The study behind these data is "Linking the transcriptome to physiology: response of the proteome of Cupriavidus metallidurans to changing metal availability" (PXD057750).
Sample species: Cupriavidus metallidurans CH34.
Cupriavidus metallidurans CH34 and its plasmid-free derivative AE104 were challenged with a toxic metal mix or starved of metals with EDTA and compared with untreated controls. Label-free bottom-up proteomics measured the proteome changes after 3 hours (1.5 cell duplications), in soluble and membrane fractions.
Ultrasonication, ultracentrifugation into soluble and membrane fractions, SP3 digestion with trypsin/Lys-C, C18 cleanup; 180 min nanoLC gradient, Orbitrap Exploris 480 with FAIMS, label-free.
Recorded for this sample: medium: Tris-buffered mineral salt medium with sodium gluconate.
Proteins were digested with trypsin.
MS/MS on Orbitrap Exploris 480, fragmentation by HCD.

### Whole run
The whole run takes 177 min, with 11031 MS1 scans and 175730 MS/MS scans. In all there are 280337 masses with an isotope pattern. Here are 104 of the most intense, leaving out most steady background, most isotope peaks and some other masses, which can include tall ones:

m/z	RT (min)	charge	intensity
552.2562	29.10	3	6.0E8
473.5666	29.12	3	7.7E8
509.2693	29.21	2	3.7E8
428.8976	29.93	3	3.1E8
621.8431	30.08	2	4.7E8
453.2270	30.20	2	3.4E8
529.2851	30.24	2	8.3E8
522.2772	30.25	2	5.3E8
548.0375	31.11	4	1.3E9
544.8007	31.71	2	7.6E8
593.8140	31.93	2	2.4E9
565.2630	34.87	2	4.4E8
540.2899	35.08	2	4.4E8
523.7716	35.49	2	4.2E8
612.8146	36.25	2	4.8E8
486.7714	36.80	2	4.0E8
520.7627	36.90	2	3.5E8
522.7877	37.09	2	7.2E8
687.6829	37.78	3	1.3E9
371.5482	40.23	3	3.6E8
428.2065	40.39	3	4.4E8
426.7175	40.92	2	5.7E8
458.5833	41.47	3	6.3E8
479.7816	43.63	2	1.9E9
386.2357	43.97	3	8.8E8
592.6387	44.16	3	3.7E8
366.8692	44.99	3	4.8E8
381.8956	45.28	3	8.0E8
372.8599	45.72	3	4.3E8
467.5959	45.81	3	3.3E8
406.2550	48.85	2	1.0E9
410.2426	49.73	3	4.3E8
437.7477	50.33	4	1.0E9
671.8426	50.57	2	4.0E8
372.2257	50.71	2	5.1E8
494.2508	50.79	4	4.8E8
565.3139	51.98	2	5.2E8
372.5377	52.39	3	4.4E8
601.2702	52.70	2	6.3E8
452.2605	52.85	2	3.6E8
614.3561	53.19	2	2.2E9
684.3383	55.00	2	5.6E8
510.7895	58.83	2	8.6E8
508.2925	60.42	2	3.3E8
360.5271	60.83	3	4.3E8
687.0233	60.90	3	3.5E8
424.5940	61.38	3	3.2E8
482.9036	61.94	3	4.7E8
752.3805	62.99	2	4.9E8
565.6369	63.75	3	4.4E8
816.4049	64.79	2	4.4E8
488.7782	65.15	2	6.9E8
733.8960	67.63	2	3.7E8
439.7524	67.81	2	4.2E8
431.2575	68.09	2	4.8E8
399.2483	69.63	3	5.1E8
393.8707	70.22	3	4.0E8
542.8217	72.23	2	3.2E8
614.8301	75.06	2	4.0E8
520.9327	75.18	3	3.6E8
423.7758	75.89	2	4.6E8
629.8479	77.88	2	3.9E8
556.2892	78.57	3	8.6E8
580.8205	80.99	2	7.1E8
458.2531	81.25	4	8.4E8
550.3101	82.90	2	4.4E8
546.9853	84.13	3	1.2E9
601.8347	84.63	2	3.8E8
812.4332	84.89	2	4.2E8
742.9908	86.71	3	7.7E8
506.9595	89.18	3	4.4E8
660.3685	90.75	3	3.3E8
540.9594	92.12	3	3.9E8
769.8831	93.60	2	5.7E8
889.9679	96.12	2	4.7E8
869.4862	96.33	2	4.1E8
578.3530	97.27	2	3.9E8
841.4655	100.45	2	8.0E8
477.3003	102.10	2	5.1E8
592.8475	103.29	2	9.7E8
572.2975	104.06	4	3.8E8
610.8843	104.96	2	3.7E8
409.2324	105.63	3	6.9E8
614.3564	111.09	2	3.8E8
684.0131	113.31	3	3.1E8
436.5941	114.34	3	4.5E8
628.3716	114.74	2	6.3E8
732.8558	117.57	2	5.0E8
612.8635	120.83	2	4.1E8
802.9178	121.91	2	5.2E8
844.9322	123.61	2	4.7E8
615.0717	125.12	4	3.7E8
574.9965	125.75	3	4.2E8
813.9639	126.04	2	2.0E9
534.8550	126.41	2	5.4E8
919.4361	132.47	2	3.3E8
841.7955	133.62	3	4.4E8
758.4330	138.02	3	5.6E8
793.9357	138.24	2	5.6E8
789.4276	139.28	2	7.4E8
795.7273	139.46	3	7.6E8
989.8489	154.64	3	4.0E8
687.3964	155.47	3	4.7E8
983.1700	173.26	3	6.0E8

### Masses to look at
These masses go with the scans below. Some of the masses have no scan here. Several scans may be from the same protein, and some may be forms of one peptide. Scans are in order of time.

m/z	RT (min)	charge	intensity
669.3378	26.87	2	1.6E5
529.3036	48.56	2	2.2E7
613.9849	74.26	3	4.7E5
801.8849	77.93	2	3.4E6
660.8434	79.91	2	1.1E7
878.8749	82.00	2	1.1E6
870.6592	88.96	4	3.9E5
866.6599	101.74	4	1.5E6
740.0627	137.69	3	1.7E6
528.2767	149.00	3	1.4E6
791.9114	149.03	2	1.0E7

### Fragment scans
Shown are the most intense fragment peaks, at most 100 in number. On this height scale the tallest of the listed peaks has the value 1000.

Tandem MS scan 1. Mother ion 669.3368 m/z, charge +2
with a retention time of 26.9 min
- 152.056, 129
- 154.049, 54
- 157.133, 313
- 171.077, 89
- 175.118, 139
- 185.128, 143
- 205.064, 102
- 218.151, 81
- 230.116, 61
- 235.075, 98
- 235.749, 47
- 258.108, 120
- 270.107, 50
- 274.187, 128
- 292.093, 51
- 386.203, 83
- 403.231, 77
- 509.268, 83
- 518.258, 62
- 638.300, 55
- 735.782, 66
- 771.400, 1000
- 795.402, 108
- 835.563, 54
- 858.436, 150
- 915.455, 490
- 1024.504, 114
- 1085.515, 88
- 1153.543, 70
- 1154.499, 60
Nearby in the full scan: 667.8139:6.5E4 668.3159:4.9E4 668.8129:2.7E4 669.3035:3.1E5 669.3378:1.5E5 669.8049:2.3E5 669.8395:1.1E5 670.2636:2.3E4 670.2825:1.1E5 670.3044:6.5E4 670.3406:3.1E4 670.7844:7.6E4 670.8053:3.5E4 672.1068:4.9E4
Candidates, best first:
- ALETQNTAYQAK	very likely
From: Flagellar hook-associated protein 2 (fliD3, Q1LBH5)
Peaks accounted for: 157.133 -> a2, 185.128 -> b2, 1024.504 -> y9, 795.402 -> y7, 509.268 -> y4, 218.151 -> y2, 1153.543 -> y10
Looks chimeric with: STSM[Oxidation]GSPGVDEVR/2 at m/z 669.30, with 175.118 -> y1, 274.187 -> y2, 403.231 -> y3, 518.258 -> y4, 771.400 -> y7, 858.436 -> y8, 915.455 -> y9

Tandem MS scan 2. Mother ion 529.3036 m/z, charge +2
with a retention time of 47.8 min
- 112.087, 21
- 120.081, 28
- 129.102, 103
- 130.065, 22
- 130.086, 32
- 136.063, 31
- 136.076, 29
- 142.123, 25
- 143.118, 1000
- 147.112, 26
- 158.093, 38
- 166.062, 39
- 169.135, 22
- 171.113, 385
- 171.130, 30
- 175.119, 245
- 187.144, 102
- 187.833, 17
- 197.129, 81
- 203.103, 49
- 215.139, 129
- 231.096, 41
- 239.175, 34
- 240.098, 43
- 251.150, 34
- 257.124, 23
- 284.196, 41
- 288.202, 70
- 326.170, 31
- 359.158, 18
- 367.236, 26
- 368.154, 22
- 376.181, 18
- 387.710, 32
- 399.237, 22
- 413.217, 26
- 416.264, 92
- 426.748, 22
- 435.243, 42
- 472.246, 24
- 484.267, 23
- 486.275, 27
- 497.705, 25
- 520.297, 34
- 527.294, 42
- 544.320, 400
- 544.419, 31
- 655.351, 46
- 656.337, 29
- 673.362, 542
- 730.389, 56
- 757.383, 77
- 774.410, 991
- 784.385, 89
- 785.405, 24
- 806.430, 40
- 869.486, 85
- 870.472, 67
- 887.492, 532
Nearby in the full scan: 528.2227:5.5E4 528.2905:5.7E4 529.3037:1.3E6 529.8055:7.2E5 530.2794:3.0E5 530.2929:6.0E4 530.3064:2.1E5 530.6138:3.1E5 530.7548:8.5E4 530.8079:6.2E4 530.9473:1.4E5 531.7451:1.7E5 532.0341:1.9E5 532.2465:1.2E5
Candidates, best first:
- GILTEQQIR	near certain
From: Sulfur oxidation protein (SoxX) (soxX, Q1LHT5)
Peaks accounted for: 143.118 -> a2, 774.410 -> y6, 673.362 -> y5, 887.492 -> y7, 544.320 -> y4, 171.113 -> b2, 175.119 -> y1, 215.139 -> int. LT, 187.144 -> int. LT-CO, 416.264 -> y3, 869.486 -> y7-H2O, 197.129 -> int. LT-H2O, 757.383 -> y6-NH3, 288.202 -> y2, 870.472 -> y7-NH3, 203.103 -> int. TE-CO, 655.351 -> y5-H2O, 435.243 -> y7-H2O(2+), 527.294 -> y4-NH3, 231.096 -> int. TE, 284.196 -> b3, 158.093 -> y1-NH3, 520.297 -> parent-H2O(2+), 387.710 -> y6(2+), 656.337 -> y5-NH3, 367.236 -> b4-H2O, 257.124 -> int. QQ, 399.237 -> y3-NH3, 112.087 -> immonium R-NH3, 359.158 -> int. TEQ

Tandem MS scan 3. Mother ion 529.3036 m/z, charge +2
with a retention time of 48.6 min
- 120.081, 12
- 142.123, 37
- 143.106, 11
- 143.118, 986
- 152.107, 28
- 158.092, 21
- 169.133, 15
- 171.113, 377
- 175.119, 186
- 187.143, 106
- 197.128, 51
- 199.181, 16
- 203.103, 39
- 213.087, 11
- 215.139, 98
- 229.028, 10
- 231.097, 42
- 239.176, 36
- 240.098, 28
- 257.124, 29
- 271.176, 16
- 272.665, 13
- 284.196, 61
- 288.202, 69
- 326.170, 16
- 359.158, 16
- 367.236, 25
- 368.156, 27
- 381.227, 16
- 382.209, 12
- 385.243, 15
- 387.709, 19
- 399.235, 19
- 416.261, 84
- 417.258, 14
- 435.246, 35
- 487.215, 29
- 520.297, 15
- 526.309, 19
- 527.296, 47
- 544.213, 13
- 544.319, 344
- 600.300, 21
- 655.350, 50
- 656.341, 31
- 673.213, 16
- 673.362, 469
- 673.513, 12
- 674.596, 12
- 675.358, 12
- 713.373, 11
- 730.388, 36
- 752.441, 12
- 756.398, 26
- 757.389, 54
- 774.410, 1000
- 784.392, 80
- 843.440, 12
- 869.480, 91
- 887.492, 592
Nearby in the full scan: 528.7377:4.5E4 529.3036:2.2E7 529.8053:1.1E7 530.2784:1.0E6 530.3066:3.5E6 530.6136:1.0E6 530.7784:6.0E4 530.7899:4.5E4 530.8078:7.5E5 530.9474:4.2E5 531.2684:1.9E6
The same precursor as scan 2. The peaks in common include scan 2's y1, y2, y3, y4, y5, y6, y6(2+) and y7.
Candidates, best first:
- GILTEQQIR	near certain
From: Sulfur oxidation protein (SoxX) (soxX, Q1LHT5)
Peaks accounted for: 774.410 -> y6, 143.118 -> a2, 887.492 -> y7, 673.362 -> y5, 171.113 -> b2, 544.319 -> y4, 175.119 -> y1, 187.143 -> int. LT-CO, 215.139 -> int. LT, 869.480 -> y7-H2O, 416.261 -> y3, 288.202 -> y2, 284.196 -> b3, 757.389 -> y6-NH3, 197.128 -> int. LT-H2O, 655.350 -> y5-H2O, 527.296 -> y4-NH3, 231.097 -> int. TE, 203.103 -> int. TE-CO, 435.246 -> y7-H2O(2+), 656.341 -> y5-NH3, 257.124 -> int. QQ, 487.215 -> int. TEQQ, 756.398 -> y6-H2O, 367.236 -> b4-H2O, 158.092 -> y1-NH3, 526.309 -> y4-H2O, 387.709 -> y6(2+), 399.235 -> y3-NH3, 359.158 -> int. TEQ, 271.176 -> y2-NH3, 520.297 -> parent-H2O(2+), 385.243 -> b4, 272.665 -> y4(2+), 213.087 -> int. TE-H2O

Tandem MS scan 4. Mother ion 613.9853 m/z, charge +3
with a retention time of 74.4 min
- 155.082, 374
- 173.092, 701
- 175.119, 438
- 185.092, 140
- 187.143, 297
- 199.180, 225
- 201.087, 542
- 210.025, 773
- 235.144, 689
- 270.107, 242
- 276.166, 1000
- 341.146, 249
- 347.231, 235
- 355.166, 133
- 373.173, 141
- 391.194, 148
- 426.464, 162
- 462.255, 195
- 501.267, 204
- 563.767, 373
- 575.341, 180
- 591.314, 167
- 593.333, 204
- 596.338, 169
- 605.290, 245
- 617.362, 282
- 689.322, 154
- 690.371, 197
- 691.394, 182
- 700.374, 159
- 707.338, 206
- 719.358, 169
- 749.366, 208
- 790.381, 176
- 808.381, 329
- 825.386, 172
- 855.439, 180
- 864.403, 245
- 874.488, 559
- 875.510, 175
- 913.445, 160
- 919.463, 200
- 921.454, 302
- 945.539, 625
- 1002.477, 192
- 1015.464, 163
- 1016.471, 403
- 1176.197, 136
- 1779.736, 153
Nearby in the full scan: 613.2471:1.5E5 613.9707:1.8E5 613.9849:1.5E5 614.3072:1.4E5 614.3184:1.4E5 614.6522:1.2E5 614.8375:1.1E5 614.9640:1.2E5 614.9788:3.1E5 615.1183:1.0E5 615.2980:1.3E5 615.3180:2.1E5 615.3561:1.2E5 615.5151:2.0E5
Candidates, best first:
- KTGTTSMTLTQDLDSIK	very likely
From: Flagellar hook-associated protein 2 (fliD3, Q1LBH5)
Peaks accounted for: 808.381 -> b8, 921.454 -> b9, 347.231 -> y3, 707.338 -> b7, 919.463 -> y8, 690.371 -> y6, 462.255 -> y4, 575.341 -> y5, 790.381 -> b8-H2O, 689.322 -> b7-H2O

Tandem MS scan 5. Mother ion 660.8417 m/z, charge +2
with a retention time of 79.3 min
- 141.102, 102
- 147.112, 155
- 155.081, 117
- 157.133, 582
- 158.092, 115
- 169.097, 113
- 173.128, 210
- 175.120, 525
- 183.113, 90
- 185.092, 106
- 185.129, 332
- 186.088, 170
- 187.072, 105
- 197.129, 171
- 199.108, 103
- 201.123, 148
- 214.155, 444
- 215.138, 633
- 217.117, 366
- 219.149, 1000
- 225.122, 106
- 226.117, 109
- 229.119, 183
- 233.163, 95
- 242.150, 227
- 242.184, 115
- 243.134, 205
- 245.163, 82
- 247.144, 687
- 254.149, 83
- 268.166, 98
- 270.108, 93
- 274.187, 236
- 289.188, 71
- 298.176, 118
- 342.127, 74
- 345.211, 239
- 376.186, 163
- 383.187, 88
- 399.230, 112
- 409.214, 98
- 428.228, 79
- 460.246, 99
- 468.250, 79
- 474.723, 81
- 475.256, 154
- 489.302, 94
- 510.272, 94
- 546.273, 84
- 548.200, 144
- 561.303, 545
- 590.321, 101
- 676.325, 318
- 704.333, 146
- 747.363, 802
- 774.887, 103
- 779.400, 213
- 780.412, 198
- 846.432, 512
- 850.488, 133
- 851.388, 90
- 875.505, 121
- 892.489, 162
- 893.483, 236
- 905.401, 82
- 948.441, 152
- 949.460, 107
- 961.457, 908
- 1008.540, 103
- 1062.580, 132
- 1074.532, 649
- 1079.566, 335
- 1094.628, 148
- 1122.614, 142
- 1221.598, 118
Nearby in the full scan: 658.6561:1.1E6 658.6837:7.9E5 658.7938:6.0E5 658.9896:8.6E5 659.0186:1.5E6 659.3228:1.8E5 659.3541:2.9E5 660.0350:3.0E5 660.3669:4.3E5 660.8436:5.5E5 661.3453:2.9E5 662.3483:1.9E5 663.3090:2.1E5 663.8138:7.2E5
Candidates, best first:
- VFLDVADTGEVR	near certain
From: Zinc finger CHCC-type domain-containing protein (Rmet_0492, Q1LR48)
Peaks accounted for: 219.149 -> a2, 961.457 -> y9, 747.363 -> y7, 247.144 -> b2, 1074.532 -> y10, 561.303 -> y5, 175.120 -> y1, 846.432 -> y8, 676.325 -> y6, 274.187 -> y2, 229.119 -> int. LD, 376.186 -> int. FLD, 475.256 -> b4, 201.123 -> int. LD-CO, 1221.598 -> y11, 158.092 -> y1-NH3, 187.072 -> int. AD, 460.246 -> y4

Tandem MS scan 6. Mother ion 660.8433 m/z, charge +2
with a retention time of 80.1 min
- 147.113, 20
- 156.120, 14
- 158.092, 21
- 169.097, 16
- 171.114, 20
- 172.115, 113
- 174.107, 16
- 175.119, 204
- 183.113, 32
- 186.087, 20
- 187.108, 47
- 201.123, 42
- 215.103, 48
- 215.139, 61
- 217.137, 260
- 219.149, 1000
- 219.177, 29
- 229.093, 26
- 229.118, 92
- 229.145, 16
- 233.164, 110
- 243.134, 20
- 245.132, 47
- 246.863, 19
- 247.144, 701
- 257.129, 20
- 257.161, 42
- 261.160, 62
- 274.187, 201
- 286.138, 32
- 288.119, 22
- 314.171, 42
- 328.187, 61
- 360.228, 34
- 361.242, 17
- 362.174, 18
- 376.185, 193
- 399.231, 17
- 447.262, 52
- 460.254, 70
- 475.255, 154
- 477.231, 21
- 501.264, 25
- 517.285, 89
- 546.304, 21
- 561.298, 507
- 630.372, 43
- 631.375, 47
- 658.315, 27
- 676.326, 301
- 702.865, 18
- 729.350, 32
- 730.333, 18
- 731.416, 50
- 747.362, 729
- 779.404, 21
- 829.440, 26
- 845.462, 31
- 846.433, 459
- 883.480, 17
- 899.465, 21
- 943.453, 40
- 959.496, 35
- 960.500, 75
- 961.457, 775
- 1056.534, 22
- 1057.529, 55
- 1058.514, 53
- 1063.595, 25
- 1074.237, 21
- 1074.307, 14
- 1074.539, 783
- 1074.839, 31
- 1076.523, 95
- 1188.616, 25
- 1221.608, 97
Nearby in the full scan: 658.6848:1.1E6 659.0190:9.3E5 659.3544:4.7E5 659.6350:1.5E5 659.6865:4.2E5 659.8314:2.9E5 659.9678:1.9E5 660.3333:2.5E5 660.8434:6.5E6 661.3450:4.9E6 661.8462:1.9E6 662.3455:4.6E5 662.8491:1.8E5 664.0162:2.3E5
Same precursor as scan 5. Shared peaks include that scan's y4, y5, y6, y7, y8, y9, y10 and y11.
Candidates, best first:
- VFLDVADTGEVR	near certain
From: Zinc finger CHCC-type domain-containing protein (Rmet_0492, Q1LR48)
Peaks accounted for: 219.149 -> a2, 1074.539 -> y10, 961.457 -> y9, 747.362 -> y7, 247.144 -> b2, 561.298 -> y5, 846.433 -> y8, 676.326 -> y6, 175.119 -> y1, 274.187 -> y2, 376.185 -> int. FLD, 475.255 -> b4, 233.164 -> int. FL-CO, 1221.608 -> y11, 229.118 -> int. LD, 460.254 -> y4, 261.160 -> int. FL, 328.187 -> int. LDV, 447.262 -> a4, 215.103 -> int. DV, 187.108 -> int. DV-CO, 201.123 -> int. LD-CO, 257.161 -> y2-NH3, 943.453 -> y9-H2O, 360.228 -> b3, 286.138 -> int. DVA, 729.350 -> y7-H2O, 658.315 -> y6-H2O, 1056.534 -> y10-H2O, 288.119 -> int. ADT, 158.092 -> y1-NH3, 171.114 -> int. VA, 730.333 -> y7-NH3

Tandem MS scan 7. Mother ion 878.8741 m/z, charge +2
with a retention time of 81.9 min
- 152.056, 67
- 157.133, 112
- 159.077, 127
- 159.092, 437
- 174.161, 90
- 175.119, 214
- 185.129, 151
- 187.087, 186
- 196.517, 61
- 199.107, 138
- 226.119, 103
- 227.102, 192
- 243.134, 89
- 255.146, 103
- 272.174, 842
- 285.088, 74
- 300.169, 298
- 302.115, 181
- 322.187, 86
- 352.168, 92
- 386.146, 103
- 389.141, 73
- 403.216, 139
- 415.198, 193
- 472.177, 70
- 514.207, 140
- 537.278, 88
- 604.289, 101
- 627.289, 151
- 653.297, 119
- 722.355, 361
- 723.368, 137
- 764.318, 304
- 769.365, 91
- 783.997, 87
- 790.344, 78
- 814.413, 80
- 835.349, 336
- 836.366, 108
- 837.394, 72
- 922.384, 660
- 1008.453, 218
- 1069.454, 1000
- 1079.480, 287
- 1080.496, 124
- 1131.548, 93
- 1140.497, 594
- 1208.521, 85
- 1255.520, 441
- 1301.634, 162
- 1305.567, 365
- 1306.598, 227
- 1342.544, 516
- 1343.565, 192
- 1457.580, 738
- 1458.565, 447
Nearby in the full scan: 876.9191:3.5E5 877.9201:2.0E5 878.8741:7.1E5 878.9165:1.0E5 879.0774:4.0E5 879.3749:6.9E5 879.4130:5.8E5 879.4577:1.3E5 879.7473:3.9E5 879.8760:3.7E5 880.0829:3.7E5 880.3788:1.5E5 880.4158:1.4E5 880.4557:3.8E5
Candidates, best first:
- IWDSN[Deamidated]AFSAC[Carbamidomethyl]SNMPR	near certain
From: Sulfur oxidation protein (SoxX) (soxX, Q1LHT5)
Peaks accounted for: 1069.454 -> y9, 272.174 -> y2, 1457.580 -> y13, 922.384 -> b8, 1140.497 -> y10, 1342.544 -> y12, 1255.520 -> y11, 159.092 -> immonium W, 835.349 -> b7, 764.318 -> y6, 300.169 -> b2, 175.119 -> y1, 415.198 -> b3, 302.115 -> int. WD, 403.216 -> y3, 159.077 -> int. SA, 255.146 -> y2-NH3, 604.289 -> y5

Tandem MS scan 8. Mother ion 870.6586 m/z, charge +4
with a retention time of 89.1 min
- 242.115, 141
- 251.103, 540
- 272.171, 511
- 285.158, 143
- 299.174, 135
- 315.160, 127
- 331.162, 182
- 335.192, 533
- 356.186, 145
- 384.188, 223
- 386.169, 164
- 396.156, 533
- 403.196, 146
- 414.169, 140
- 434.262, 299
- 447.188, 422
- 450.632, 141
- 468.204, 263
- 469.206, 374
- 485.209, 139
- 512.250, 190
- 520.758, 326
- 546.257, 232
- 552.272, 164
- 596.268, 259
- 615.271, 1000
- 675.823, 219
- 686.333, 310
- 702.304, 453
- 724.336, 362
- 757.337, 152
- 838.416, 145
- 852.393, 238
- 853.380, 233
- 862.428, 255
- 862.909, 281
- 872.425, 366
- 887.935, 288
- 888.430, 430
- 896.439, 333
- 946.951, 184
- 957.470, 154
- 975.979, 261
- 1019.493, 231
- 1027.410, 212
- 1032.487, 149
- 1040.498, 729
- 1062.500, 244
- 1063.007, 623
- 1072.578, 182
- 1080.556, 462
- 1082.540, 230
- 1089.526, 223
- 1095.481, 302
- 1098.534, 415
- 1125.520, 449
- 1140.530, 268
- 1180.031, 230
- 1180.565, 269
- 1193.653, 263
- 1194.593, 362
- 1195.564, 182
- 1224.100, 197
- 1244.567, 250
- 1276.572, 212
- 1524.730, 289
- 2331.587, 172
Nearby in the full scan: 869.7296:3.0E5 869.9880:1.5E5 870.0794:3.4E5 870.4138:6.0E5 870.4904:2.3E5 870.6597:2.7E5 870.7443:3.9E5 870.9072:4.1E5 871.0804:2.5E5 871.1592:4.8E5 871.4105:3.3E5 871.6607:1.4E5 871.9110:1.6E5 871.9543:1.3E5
Candidates, best first:
- TQTASVVEIGAEDM[Oxidation]PLHC[Carbamidomethyl]PTANTPAWNYHPR	toss-up
From: Zinc finger CHCC-type domain-containing protein (Rmet_0492, Q1LR48), if the peptide is right
Peaks accounted for: 1040.498 -> y8, 272.171 -> y2, 872.425 -> y6, 520.758 -> y8(2+), 686.333 -> y5, 1524.730 -> y13, 384.188 -> b4-H2O, 512.250 -> y8-NH3(2+), 331.162 -> b3, 315.160 -> y7(3+)

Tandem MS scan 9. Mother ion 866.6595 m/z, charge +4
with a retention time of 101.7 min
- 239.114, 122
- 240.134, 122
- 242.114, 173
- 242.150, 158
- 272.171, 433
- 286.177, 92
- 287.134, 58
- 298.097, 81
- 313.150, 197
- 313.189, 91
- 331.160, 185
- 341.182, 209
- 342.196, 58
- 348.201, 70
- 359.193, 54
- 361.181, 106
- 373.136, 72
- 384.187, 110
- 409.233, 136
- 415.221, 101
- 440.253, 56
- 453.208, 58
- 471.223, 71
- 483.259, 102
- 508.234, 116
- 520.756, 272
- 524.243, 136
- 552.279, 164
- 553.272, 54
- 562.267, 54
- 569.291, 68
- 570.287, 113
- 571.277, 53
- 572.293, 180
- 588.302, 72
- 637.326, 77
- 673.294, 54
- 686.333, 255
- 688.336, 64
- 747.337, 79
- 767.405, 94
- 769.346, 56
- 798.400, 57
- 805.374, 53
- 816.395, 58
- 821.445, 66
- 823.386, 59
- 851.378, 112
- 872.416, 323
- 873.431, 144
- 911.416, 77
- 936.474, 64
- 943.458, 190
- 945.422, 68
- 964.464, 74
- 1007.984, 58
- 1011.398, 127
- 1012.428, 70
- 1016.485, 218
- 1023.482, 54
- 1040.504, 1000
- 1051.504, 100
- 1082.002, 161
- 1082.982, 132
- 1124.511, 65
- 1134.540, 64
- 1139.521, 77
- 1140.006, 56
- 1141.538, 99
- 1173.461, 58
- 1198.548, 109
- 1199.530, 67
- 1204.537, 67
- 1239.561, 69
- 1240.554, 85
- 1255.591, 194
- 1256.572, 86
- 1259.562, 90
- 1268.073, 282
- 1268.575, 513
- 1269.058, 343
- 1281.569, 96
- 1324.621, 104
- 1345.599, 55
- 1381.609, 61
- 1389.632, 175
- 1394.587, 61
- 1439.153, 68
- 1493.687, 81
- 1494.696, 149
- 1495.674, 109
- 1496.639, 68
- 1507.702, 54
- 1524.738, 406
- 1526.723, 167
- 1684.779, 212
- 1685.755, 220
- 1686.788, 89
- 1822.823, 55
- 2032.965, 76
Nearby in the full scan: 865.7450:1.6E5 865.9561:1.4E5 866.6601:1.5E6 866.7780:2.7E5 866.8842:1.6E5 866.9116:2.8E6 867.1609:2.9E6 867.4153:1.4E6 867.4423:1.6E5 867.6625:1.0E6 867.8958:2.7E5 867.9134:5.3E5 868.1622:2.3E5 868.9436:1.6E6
Candidates, best first:
- TQTASVVEIGAEDMPLHC[Carbamidomethyl]PTANTPAWNYHPR	near certain
From: Zinc finger CHCC-type domain-containing protein (Rmet_0492, Q1LR48)
Peaks accounted for: 1040.504 -> y8, 1268.575 -> y22(2+) iso1, 272.171 -> y2, 1524.738 -> y13, 872.416 -> y6, 1268.073 -> y22(2+), 520.756 -> y8(2+), 686.333 -> y5, 1016.485 -> y17(2+), 1684.779 -> y14, 313.150 -> b3-H2O, 1255.591 -> y10, 943.458 -> y7, 331.160 -> b3, 572.293 -> y4, 1389.632 -> b26(2+), 1082.002 -> y18(2+), 409.233 -> y3, 508.234 -> int. PLHC[Carbamidomethyl], 570.287 -> b6-H2O, 384.187 -> b4-H2O, 1324.621 -> y23(2+), 415.221 -> int. SVVE, 1141.538 -> y9, 286.177 -> int. SVV, 1259.562 -> y22-NH3(2+), 298.097 -> int. HC[Carbamidomethyl], 911.416 -> y15(2+), 1139.521 -> y19(2+), 588.302 -> b6, 373.136 -> int. GAED, 471.223 -> b5-H2O, 348.201 -> int. PLH, 1239.561 -> y21(2+), 1124.511 -> y9-NH3, 816.395 -> b8, 1007.984 -> y17-NH3(2+), 287.134 -> int. TAN, 798.400 -> b8-H2O, 769.346 -> int. PAWNYH, 1507.702 -> y13-NH3, 562.267 -> y14(3+), 359.193 -> int. TASV, 1023.482 -> y8-NH3, 571.277 -> y9(2+)
Looks chimeric with: AVAFM[Oxidation]M[Oxidation]DDALLYGER/2 at m/z 867.40, with 242.150 -> b3, 361.181 -> y3, 524.243 -> y4, 637.326 -> y5, 936.474 -> y8, 1051.504 -> y9, 1198.548 -> y10

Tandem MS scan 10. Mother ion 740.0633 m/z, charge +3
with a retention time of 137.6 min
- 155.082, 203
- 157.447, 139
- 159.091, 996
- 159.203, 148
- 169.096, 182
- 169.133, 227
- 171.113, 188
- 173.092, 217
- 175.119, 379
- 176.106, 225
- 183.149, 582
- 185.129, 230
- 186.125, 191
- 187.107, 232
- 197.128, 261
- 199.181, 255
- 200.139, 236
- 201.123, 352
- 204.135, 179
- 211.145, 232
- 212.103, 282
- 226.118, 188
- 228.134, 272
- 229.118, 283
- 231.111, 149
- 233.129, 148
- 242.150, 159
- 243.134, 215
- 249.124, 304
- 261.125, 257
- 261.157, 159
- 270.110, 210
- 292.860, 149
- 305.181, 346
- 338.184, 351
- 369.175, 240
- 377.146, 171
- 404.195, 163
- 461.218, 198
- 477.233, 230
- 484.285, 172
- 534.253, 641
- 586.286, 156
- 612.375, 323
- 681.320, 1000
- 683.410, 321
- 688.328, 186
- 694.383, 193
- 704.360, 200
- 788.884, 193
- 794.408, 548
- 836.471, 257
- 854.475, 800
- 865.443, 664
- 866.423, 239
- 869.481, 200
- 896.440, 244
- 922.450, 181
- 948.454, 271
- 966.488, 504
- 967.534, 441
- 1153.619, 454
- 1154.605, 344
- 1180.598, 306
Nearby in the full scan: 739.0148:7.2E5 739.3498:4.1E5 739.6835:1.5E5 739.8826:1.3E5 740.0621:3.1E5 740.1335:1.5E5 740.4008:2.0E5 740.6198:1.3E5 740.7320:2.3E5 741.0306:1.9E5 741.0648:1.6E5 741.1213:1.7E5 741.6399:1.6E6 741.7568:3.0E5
Candidates, best first:
- KLDAALAGNLADVTALFGGDGTK	near certain
From: Flagellar hook-associated protein 2 (fliD3, Q1LBH5)
Peaks accounted for: 681.320 -> y7, 854.475 -> b9, 865.443 -> y9, 534.253 -> y6, 794.408 -> y8, 966.488 -> y10, 1153.619 -> b12, 305.181 -> y3, 612.375 -> b6, 683.410 -> b7, 1180.598 -> y12, 836.471 -> b9-H2O, 477.233 -> y5, 484.285 -> b10(2+), 377.146 -> int. FGGD, 242.150 -> int. LAG

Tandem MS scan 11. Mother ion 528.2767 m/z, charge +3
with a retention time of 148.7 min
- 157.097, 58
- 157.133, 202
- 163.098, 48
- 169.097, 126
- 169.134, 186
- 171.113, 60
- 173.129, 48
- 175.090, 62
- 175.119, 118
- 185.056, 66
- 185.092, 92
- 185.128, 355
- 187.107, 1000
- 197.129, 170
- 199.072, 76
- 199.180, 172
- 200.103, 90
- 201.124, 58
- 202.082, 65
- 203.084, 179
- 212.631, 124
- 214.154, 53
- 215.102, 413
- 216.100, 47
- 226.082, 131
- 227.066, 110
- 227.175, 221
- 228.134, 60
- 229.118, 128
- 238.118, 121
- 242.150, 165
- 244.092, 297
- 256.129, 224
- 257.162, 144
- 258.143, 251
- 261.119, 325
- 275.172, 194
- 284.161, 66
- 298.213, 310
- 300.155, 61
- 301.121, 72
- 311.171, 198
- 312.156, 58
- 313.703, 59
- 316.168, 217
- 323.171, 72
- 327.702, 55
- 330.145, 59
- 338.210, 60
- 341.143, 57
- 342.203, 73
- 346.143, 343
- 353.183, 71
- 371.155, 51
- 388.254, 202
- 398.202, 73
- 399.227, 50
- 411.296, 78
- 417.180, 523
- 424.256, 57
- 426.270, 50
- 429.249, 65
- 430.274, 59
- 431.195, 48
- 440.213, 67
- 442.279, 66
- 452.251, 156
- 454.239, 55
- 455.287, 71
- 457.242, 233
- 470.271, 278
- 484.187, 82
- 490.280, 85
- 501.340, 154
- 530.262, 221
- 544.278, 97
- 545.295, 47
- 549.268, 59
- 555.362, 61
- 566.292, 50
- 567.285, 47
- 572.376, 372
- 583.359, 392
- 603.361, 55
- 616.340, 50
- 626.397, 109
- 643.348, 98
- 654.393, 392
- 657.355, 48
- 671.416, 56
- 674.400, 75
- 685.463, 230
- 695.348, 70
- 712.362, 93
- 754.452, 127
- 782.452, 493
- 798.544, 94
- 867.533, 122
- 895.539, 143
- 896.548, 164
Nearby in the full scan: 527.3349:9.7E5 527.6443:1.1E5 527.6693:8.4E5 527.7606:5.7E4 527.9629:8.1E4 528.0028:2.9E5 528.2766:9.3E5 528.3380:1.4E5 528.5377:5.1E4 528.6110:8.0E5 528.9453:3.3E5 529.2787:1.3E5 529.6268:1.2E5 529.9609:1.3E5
Candidates, best first:
- DVMALLLDPASPVNQ	near certain
From: Sulfur oxidation protein (SoxX) (soxX, Q1LHT5)
Peaks accounted for: 187.107 -> a2, 417.180 -> b4, 215.102 -> b2, 346.143 -> b3, 261.119 -> y2, 298.213 -> int. ALL, 244.092 -> y2-NH3, 457.242 -> y4, 256.129 -> int. PAS, 530.262 -> b5, 316.168 -> int. MAL, 311.171 -> int. PVN, 452.251 -> int. PASPV, 238.118 -> int. PAS-H2O, 643.348 -> b6, 544.278 -> y5, 712.362 -> y7, 411.296 -> int. ALLL, 398.202 -> int. SPVN, 342.203 -> int. LLD, 353.183 -> int. PASP, 455.287 -> int. LLLD, 440.213 -> y4-NH3, 284.161 -> int. SPV, 429.249 -> int. MALL, 371.155 -> int. DPAS, 566.292 -> int. PASPVN
Looks chimeric with: LRAELAQLLALLQK/3 at m/z 527.33, with 275.172 -> y2, 388.254 -> y3, 470.271 -> b4, 501.340 -> y4, 572.376 -> y5, 583.359 -> b5, 654.393 -> b6, 685.463 -> y6, 782.452 -> b7, 798.544 -> y7, 895.539 -> b8

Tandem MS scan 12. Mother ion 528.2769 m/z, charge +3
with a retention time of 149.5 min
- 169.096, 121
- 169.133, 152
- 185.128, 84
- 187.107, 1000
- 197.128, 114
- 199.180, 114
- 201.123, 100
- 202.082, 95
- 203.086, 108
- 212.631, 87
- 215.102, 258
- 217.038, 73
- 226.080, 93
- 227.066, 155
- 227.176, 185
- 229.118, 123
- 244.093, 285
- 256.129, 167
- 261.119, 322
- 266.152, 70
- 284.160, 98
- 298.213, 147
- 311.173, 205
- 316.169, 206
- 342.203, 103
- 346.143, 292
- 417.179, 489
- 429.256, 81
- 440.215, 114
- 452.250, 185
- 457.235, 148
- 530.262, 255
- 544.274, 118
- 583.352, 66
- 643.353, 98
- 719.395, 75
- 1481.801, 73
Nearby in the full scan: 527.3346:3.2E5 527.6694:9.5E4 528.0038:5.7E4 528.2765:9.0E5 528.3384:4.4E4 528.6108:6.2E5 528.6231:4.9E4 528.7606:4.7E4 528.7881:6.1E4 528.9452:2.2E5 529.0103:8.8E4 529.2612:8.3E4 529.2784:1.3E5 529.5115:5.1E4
Same precursor as scan 11. The peaks in common include scan 11's b2, b3, b4, b5, b6, y2, y4 and y5.
Candidates, best first:
- DVMALLLDPASPVNQ	near certain
From: Sulfur oxidation protein (SoxX) (soxX, Q1LHT5)
Peaks accounted for: 187.107 -> a2, 417.179 -> b4, 261.119 -> y2, 346.143 -> b3, 244.093 -> y2-NH3, 215.102 -> b2, 530.262 -> b5, 316.169 -> int. MAL, 311.173 -> int. PVN, 452.250 -> int. PASPV, 227.176 -> int. LL, 256.129 -> int. PAS, 169.133 -> int. PV-CO, 457.235 -> y4, 298.213 -> int. ALL, 229.118 -> int. LD, 169.096 -> int. PA, 544.274 -> y5, 440.215 -> y4-NH3, 197.128 -> int. PV, 199.180 -> int. LL-CO, 203.086 -> int. MA, 342.203 -> int. LLD, 201.123 -> int. LD-CO, 284.160 -> int. SPV, 643.353 -> b6, 185.128 -> int. AL

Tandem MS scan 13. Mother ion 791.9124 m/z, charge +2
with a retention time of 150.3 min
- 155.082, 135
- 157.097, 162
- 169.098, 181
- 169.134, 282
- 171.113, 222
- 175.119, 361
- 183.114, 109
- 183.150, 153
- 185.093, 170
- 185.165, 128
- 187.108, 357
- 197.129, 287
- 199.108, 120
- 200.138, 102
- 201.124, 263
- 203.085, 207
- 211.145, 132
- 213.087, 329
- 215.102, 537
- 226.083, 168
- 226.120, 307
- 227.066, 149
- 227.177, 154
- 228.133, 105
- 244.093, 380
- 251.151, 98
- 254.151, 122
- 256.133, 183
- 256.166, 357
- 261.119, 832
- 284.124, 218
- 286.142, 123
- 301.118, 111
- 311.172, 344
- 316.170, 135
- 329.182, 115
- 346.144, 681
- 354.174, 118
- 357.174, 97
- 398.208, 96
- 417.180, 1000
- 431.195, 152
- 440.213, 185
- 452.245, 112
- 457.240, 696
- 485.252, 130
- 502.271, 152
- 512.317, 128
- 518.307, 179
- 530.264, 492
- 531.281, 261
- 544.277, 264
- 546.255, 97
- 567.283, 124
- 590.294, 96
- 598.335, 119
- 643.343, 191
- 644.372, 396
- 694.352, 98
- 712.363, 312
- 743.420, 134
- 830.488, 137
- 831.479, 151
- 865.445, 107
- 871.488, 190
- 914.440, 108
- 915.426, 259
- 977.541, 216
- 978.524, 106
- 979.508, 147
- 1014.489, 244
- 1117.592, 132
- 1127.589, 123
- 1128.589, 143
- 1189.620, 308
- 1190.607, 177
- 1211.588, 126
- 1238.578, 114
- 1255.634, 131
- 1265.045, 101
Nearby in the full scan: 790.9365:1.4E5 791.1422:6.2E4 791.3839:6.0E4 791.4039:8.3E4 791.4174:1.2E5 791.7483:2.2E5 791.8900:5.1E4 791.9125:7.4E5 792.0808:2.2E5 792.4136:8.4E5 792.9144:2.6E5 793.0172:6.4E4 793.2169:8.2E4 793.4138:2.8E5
The same neutral mass as scan 12, in a different charge state. The peaks in common include scan 12's b2, b3, b4, b5, b6, y2, y4 and y5.
Candidates, best first:
- DVMALLLDPASPVNQ	near certain
From: Sulfur oxidation protein (SoxX) (soxX, Q1LHT5)
Peaks accounted for: 417.180 -> b4, 261.119 -> y2, 457.240 -> y4, 346.144 -> b3, 215.102 -> b2, 530.264 -> b5, 244.093 -> y2-NH3, 187.108 -> a2, 311.172 -> int. PVN, 712.363 -> y7, 544.277 -> y5, 284.124 -> int. DPA, 643.343 -> b6, 440.213 -> y4-NH3, 502.271 -> a5, 316.170 -> int. MAL, 694.352 -> y7-H2O
Looks chimeric with: LHGPIPAGQFVQLVTEESFFR/3 at m/z 791.42, with 175.119 -> y1, 251.151 -> b2, 518.307 -> b5, 743.420 -> b8, 915.426 -> y7, 1014.489 -> y8, 1255.634 -> y10

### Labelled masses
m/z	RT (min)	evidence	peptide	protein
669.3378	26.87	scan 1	ALETQNTAYQAK	fliD3
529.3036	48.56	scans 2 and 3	GILTEQQIR	soxX
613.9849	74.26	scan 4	KTGTTSMTLTQDLDSIK	fliD3
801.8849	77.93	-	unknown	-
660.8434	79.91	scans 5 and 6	VFLDVADTGEVR	Zinc finger CHCC-type domain-containing protein (Q1LR48)
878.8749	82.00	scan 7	IWDSN[Deamidated]AFSAC[Carbamidomethyl]SNMPR	soxX
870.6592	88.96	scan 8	TQTASVVEIGAEDM[Oxidation]PLHC[Carbamidomethyl]PTANTPAWNYHPR (uncertain)	Zinc finger CHCC-type domain-containing protein (Q1LR48), if the peptide is right
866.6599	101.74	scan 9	TQTASVVEIGAEDMPLHC[Carbamidomethyl]PTANTPAWNYHPR	Zinc finger CHCC-type domain-containing protein (Q1LR48)
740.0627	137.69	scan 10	KLDAALAGNLADVTALFGGDGTK	fliD3
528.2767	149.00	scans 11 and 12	DVMALLLDPASPVNQ	soxX
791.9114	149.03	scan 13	DVMALLLDPASPVNQ	soxX

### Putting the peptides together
- Scans 1, 4 and 10: 3 peptides of Flagellar hook-associated protein 2 (fliD3, Q1LBH5). These scans cover residues 32-43, 278-294 and 378-400 of its 487 residues.
- Scans 2, 3, 7, 11, 12 and 13: 3 peptides of Sulfur oxidation protein (SoxX) (soxX, Q1LHT5). These scans cover residues 178-192 and 197-220 of its 220 residues.
- Scans 5, 6 and 9: 2 peptides of Zinc finger CHCC-type domain-containing protein (Rmet_0492, Q1LR48). These scans cover residues 2-44 of its 64 residues. Scan 8 may belong here too.